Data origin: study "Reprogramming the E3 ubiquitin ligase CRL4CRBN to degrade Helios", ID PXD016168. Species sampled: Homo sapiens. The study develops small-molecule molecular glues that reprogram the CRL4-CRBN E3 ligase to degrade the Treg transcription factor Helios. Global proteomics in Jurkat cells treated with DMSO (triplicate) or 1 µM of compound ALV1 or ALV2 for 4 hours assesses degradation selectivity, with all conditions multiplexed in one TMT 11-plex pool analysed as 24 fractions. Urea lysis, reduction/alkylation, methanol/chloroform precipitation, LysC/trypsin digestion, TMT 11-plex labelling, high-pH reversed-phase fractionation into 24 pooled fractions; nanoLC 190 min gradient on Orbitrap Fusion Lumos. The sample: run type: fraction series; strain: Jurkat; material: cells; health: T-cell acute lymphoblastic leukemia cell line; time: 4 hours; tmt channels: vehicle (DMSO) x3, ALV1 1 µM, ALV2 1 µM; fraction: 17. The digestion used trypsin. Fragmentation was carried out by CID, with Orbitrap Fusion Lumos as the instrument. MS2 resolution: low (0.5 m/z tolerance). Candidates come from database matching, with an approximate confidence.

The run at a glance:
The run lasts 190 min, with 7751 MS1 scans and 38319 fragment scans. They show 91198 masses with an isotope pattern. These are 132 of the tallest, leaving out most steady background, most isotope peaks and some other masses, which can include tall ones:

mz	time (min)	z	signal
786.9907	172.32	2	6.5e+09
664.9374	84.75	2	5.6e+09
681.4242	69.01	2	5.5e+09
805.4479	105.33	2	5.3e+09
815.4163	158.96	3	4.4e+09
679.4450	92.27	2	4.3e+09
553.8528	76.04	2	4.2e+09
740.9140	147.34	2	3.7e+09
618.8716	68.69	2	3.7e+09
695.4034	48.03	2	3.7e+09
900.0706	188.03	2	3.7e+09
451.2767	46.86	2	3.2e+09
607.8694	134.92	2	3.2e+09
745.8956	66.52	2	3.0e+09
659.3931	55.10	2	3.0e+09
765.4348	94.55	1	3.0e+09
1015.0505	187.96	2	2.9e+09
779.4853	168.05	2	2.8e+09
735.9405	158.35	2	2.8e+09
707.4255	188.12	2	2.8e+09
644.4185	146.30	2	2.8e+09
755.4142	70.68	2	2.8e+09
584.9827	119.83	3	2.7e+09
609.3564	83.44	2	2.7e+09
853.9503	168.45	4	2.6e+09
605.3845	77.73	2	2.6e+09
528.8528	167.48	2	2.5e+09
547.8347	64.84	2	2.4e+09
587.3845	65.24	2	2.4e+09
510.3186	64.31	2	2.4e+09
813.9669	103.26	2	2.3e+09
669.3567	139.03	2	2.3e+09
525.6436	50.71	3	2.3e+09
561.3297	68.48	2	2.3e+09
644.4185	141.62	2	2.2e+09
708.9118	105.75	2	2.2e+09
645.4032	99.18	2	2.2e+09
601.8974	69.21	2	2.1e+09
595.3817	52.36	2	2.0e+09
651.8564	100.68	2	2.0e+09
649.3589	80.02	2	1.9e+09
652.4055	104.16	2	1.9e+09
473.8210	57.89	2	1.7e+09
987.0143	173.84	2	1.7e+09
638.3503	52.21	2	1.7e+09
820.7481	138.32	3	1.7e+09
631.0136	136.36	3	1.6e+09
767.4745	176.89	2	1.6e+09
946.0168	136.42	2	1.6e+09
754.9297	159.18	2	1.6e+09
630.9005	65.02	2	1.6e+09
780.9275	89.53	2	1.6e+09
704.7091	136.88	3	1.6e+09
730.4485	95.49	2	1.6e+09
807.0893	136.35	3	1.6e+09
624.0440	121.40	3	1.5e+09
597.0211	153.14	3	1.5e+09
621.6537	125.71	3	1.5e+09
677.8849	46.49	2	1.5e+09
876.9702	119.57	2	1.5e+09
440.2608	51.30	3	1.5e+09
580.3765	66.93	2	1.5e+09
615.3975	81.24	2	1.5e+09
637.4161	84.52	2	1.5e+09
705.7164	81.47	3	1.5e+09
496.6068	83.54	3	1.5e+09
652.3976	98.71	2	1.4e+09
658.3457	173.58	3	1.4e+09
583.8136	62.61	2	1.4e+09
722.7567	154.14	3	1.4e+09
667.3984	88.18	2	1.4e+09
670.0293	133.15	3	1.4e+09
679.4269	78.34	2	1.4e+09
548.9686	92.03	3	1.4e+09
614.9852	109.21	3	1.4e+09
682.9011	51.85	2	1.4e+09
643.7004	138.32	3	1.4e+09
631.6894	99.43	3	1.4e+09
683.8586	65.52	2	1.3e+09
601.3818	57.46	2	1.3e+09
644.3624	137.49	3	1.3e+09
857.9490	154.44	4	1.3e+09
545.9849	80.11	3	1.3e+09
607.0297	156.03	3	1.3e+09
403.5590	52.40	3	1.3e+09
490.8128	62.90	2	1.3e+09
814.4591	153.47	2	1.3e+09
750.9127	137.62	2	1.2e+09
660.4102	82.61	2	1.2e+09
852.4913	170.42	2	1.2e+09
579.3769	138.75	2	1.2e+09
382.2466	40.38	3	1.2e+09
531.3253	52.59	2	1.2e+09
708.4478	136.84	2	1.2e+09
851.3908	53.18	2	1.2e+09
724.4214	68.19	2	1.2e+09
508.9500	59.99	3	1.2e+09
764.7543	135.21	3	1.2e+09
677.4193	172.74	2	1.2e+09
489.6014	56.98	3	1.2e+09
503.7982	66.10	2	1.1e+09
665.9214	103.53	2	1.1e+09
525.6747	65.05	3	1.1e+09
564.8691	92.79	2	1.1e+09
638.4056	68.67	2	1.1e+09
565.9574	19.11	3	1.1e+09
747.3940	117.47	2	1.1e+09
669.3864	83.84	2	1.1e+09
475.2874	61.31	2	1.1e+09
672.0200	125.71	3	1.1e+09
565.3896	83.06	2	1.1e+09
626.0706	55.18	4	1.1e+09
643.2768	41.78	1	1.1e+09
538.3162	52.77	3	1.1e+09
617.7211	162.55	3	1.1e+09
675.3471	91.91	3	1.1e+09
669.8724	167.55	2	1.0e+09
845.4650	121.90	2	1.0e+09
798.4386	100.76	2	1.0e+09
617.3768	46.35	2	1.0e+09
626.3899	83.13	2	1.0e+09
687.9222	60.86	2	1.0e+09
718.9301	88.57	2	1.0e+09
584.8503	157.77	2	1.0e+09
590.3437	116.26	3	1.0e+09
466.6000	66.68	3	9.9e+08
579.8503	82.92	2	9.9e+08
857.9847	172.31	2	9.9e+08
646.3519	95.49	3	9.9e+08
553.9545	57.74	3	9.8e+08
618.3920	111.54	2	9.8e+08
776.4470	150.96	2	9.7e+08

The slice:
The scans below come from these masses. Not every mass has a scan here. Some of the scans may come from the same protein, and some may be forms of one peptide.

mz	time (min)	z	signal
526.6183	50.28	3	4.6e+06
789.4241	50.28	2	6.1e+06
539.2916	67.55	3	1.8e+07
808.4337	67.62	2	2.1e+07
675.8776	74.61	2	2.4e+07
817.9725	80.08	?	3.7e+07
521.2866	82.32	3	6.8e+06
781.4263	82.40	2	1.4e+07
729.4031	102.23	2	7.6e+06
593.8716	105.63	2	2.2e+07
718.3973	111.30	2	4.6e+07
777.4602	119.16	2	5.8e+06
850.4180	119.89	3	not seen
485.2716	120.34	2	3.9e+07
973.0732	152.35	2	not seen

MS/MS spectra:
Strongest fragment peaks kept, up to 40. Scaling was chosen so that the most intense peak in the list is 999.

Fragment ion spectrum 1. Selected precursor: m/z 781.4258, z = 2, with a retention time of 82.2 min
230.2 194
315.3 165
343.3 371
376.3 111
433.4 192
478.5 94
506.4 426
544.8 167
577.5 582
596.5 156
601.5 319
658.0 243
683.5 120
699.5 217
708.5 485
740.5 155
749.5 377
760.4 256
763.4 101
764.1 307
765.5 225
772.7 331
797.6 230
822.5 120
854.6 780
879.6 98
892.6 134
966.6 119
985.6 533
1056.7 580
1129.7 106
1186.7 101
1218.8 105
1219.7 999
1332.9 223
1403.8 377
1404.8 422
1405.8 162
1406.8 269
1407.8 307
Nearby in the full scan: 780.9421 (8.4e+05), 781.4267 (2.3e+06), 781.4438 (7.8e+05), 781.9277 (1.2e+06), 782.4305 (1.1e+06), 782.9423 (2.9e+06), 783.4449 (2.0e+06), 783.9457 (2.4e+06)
Assignments:
y(1) 376.3
y(2) 433.4
y(3) 596.5
y(4) 683.5
y(5) 740.5
y(6) 797.6
y(7) 854.6
y(8) 985.6
y(9) 1056.7
y(10) 1219.7
b(1) 343.3
b(2) 506.4
b(3) 577.5
b(4) 708.5
b(5) 765.5
b(6) 822.5
b(7) 879.6
b(8) 966.6
b(9) 1129.7
b(10) 1186.7
a(1) 315.3
a(2) 478.5
precursor-H2O++ 772.7
Suggested sequence: [TMT6plex]-IYAMGGGSYGK[TMT6plex]
Confidence: secure
Source protein: Gigaxonin (GAN, Q9H2C0)

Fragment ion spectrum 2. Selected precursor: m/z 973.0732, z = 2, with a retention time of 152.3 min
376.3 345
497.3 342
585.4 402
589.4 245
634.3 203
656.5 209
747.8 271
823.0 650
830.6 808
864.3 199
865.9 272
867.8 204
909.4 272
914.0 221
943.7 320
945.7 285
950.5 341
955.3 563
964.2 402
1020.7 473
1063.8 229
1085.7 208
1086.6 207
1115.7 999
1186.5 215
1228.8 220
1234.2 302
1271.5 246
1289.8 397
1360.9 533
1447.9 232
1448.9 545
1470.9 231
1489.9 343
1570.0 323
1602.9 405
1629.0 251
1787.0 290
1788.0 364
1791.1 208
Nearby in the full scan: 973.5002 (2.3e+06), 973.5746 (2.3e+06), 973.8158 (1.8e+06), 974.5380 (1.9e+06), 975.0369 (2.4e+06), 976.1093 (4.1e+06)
Assignments:
y(1) 376.3
y(3) 589.4
y(5) 830.6
y(6) 945.7
y(10) 1289.8
y(11) 1360.9
y(12) 1489.9
y(13) 1602.9
b(3) 585.4
b(4) 656.5
b(9) 1115.7
b(10) 1228.8
b(12) 1470.9
b(13) 1570.0
precursor-H2O++ 964.2
Suggested sequence: [TMT6plex]-LLEAGSSLDIQNVK[TMT6plex]
Confidence: secure
Source protein: Palmitoyltransferase ZDHHC13 (ZDHHC13, Q8IUH4)

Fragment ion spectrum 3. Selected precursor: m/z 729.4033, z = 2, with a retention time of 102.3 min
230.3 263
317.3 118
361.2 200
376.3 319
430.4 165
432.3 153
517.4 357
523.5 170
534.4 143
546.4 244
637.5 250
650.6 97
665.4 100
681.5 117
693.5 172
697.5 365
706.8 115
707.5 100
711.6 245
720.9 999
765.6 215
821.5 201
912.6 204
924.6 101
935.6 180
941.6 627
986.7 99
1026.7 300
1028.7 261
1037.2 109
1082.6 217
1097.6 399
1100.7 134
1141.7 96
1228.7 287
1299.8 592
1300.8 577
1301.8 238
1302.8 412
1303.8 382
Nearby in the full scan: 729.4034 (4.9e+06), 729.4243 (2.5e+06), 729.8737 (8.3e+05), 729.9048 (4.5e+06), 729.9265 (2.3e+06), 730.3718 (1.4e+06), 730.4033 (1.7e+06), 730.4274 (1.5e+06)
Assignments:
y(1) 376.3
y(2) 523.5
y(3) 637.5
y(4) 765.6
y(5) 912.6
y(6) 1026.7
y(7) 1097.6
b(1) 361.2
b(2) 432.3
b(3) 546.4
b(4) 693.5
b(5) 821.5
b(6) 935.6
b(7) 1082.6
a(4) 665.4
precursor-H2O++ 720.9
Suggested sequence: [TMT6plex]-MANFQNFK[TMT6plex]
Confidence: secure
Source protein: Hypoxia-inducible factor 1-alpha inhibitor (HIF1AN, Q9NWT6)

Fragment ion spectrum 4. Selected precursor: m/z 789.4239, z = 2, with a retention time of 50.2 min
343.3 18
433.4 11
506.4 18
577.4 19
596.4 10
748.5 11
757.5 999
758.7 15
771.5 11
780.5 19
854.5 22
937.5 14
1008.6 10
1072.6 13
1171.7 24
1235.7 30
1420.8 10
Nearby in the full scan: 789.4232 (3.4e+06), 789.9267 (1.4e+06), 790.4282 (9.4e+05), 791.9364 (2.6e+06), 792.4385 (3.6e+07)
Compared with scan 1, this peptide measures about 16.00 Da heavier. The peaks in common include that scan's b(1), b(2), b(3), y(2), y(3) and y(7). Shifted by that mass: that scan's y(10) to 1235.7.
Assignments:
y(2) 433.4
y(3) 596.4
y(7) 854.5
y(10) 1235.7
b(1) 343.3
b(2) 506.4
b(3) 577.4
y(6)-NH3 780.5
Suggested sequence: [TMT6plex]-IYAM[Oxidation]GGGSYGK[TMT6plex]
Confidence: probable
Source protein: Gigaxonin (GAN, Q9H2C0)

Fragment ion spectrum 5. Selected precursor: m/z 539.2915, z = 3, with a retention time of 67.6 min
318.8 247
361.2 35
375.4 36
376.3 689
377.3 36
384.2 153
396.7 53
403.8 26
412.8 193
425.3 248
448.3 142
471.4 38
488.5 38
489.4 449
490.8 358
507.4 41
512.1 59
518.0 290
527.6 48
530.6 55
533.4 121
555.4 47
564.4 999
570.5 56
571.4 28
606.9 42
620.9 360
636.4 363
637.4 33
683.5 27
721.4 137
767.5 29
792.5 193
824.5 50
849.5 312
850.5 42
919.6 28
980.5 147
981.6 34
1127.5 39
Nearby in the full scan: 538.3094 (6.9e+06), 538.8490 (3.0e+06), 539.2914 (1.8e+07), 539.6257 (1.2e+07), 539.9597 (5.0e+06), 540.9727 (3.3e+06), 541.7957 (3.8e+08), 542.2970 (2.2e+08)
Assignments:
y(1) 376.3
y(2) 489.4
y(3) 636.4
y(3)++ 318.8
y(4) 767.5
y(4)++ 384.2
y(5) 824.5
y(5)++ 412.8
y(6)++ 448.3
b(4) 721.4
b(5) 792.5
b(5)++ 396.7
b(6) 849.5
b(6)++ 425.3
b(7) 980.5
b(7)++ 490.8
b(8) 1127.5
b(8)++ 564.4
b(9)++ 620.9
y(2)-H2O 471.4
b(8)-H2O++ 555.4
precursor-H2O+++ 533.4
y(1) isotope 377.3
y(3) isotope 637.4
b(6) isotope 850.5
b(7) isotope 981.6
Suggested sequence: [TMT6plex]-AYEQAGMM[Oxidation]LK[TMT6plex]
Confidence: secure
Source protein: Gamma-soluble NSF attachment protein (NAPG, Q99747)

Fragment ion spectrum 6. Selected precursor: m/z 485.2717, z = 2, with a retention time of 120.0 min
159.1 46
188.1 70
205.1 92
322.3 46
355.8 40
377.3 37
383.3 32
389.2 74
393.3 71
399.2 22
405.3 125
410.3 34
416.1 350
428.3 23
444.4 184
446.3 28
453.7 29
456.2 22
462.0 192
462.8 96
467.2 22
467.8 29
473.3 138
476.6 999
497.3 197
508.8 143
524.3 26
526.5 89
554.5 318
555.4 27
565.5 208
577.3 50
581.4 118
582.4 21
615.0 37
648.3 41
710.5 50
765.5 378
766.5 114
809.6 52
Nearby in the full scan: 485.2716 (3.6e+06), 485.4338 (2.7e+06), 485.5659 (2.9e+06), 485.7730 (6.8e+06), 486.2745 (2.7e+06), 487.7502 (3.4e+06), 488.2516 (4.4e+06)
Assignments:
y(1) 205.1
y(3) 416.1
y(4) 473.3
b(3) 497.3
b(4) 554.5
b(6) 765.5
y(1)-NH3 188.1
y(3)-NH3 399.2
y(4)-NH3 456.2
precursor-H2O++ 476.6
W immonium 159.1
b(4) isotope 555.4
b(6) isotope 766.5
Suggested sequence: [TMT6plex]-GPLGPNW
Confidence: probable
Source protein: Phosphatidylinositol transfer protein alpha isoform (PITPNA, Q00169) (or a close relative)

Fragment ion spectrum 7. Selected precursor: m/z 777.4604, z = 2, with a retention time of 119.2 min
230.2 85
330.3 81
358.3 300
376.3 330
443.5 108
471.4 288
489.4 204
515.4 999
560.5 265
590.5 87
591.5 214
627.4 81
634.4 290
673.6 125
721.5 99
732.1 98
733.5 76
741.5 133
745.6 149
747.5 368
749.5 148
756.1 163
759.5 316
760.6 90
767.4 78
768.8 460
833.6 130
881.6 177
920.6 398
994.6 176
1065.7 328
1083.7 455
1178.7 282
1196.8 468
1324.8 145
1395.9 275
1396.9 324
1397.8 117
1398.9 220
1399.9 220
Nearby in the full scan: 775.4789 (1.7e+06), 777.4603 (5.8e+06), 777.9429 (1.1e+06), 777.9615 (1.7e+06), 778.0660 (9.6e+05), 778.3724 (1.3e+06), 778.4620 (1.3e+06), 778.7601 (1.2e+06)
Assignments:
y(1) 376.3
y(2) 489.4
y(3) 560.5
y(4) 673.6
y(5) 833.6
y(6) 920.6
y(7) 1083.7
y(8) 1196.8
b(1) 358.3
b(2) 471.4
b(3) 634.4
b(4) 721.5
b(5) 881.6
b(6) 994.6
b(7) 1065.7
b(8) 1178.7
a(1) 330.3
a(2) 443.5
precursor-H2O++ 768.8
Suggested sequence: [TMT6plex]-QLYSC[Carbamidomethyl]IALK[TMT6plex]
Confidence: secure
Source protein: Divergent protein kinase domain 1A (DIPK1A, Q5T7M9)

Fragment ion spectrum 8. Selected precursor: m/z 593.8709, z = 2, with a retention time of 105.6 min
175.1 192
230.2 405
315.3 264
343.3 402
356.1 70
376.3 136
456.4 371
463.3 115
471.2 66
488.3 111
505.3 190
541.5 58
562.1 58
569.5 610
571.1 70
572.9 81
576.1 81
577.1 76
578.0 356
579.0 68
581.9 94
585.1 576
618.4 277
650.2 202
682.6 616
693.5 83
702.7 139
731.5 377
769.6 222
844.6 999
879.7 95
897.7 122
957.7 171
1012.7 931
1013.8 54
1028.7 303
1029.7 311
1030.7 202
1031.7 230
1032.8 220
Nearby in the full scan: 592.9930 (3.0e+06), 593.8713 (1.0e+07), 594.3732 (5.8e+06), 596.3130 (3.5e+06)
Assignments:
y(1) 175.1
y(4) 505.3
y(5) 618.4
y(6) 731.5
y(7) 844.6
b(1) 343.3
b(2) 456.4
b(3) 569.5
b(4) 682.6
b(5) 769.6
b(6) 897.7
b(7) 1012.7
y(4)-NH3 488.3
b(6)-H2O 879.7
a(1) 315.3
a(3) 541.5
precursor-H2O++ 585.1
b(7) isotope 1013.8
Suggested sequence: [TMT6plex]-ILLLSQDR
Confidence: secure
Source protein: Mitogen-activated protein kinase kinase kinase 3 (MAP3K3, Q99759)

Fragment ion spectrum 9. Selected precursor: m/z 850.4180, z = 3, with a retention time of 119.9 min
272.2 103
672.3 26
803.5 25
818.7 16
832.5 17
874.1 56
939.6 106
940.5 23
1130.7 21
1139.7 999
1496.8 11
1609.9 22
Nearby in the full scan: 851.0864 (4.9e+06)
Assignments:
y(2) 272.2
y(6) 672.3
y(7) 803.5
b(12) 1496.8
b(13) 1609.9
b(14)++ 874.1
b(19)++ 1139.7
b(19)-H2O++ 1130.7
Suggested sequence: [TMT6plex]-ESLGGTETEYSLLHMPSTDPR
Confidence: probable
Source protein: Germinal center-associated signaling and motility protein (GCSAM, Q8N6F7)

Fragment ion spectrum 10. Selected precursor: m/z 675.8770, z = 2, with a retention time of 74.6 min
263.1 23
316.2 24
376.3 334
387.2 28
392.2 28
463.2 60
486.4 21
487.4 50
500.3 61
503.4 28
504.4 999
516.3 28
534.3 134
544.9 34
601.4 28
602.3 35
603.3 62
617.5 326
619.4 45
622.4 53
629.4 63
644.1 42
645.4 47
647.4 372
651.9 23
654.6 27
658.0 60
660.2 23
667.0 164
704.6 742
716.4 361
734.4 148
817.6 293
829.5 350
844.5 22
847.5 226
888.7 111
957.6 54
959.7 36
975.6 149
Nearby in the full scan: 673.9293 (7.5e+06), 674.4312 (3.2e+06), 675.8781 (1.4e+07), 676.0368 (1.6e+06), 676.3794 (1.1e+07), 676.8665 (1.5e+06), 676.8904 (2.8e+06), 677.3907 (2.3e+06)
Assignments:
y(1) 376.3
y(2) 504.4
y(3) 617.5
y(4) 704.6
y(5) 817.6
y(6) 888.7
y(7) 959.7
y(8)++ 544.9
b(2) 263.1
b(3) 392.2
b(4) 463.2
b(5) 534.3
b(6) 647.4
b(7) 734.4
b(8) 847.5
b(9) 975.6
y(2)-H2O 486.4
y(2)-NH3 487.4
b(5)-H2O 516.3
b(6)-H2O 629.4
b(7)-H2O 716.4
b(8)-H2O 829.5
b(9)-H2O 957.6
a(6) 619.4
precursor-H2O++ 667.0
Suggested sequence: FDEAALSIQK[TMT6plex]
Confidence: secure
Source protein: Gamma-soluble NSF attachment protein (NAPG, Q99747)

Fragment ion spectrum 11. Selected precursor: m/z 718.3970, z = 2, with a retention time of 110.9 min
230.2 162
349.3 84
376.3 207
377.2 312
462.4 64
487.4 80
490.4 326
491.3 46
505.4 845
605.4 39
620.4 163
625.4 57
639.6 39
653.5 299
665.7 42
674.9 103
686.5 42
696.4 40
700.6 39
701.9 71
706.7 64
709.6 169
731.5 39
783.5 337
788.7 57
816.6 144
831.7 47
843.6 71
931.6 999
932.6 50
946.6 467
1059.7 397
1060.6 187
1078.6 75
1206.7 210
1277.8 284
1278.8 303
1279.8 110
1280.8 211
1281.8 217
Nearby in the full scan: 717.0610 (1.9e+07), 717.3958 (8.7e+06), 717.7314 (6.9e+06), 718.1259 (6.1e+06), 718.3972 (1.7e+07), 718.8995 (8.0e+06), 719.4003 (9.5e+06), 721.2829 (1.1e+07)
Assignments:
y(1) 376.3
y(2) 505.4
y(3) 620.4
y(4) 783.5
y(5) 946.6
y(6) 1059.7
b(1) 377.2
b(2) 490.4
b(3) 653.5
b(4) 816.6
b(5) 931.6
b(6) 1060.6
y(2)-H2O 487.4
a(1) 349.3
a(2) 462.4
a(3) 625.4
a(4) 788.7
precursor-H2O++ 709.6
b(2) isotope 491.3
b(5) isotope 932.6
Suggested sequence: [TMT6plex]-FLYYDEK[TMT6plex]
Confidence: secure
Source protein: Hypoxia-inducible factor 1-alpha inhibitor (HIF1AN, Q9NWT6)

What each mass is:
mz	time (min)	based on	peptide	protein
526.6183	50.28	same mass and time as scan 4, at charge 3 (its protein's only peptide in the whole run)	[TMT6plex]-IYAM[Oxidation]GGGSYGK[TMT6plex]	GAN (rests on one peptide)
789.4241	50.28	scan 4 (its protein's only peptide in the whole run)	[TMT6plex]-IYAM[Oxidation]GGGSYGK[TMT6plex]	GAN (rests on one peptide)
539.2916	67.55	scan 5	[TMT6plex]-AYEQAGMM[Oxidation]LK[TMT6plex]	NAPG
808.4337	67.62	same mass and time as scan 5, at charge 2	[TMT6plex]-AYEQAGMM[Oxidation]LK[TMT6plex]	NAPG
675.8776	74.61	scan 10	FDEAALSIQK[TMT6plex]	NAPG
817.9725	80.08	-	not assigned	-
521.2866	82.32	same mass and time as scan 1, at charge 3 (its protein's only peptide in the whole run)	[TMT6plex]-IYAMGGGSYGK[TMT6plex]	GAN (rests on one peptide)
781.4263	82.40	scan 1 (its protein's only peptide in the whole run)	[TMT6plex]-IYAMGGGSYGK[TMT6plex]	GAN (rests on one peptide)
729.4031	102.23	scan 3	[TMT6plex]-MANFQNFK[TMT6plex]	HIF1AN
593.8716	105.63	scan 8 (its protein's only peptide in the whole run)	[TMT6plex]-ILLLSQDR	MAP3K3 (rests on one peptide)
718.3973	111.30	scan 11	[TMT6plex]-FLYYDEK[TMT6plex]	HIF1AN
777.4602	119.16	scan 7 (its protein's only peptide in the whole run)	[TMT6plex]-QLYSC[Carbamidomethyl]IALK[TMT6plex]	DIPK1A (rests on one peptide)
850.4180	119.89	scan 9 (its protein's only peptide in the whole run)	[TMT6plex]-ESLGGTETEYSLLHMPSTDPR	GCSAM (rests on one peptide)
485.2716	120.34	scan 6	[TMT6plex]-GPLGPNW	PITPNA (or a close relative)
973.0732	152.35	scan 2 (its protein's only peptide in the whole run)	[TMT6plex]-LLEAGSSLDIQNVK[TMT6plex]	ZDHHC13 (rests on one peptide)

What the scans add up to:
- Scans 3 and 11: 2 peptides of Hypoxia-inducible factor 1-alpha inhibitor (HIF1AN, Q9NWT6). These scans cover residues 100-106 and 108-115 of its 349 residues.
- Scans 5 and 10: 2 peptides of Gamma-soluble NSF attachment protein (NAPG, Q99747). These scans cover residues 77-86 and 170-179 of its 312 residues.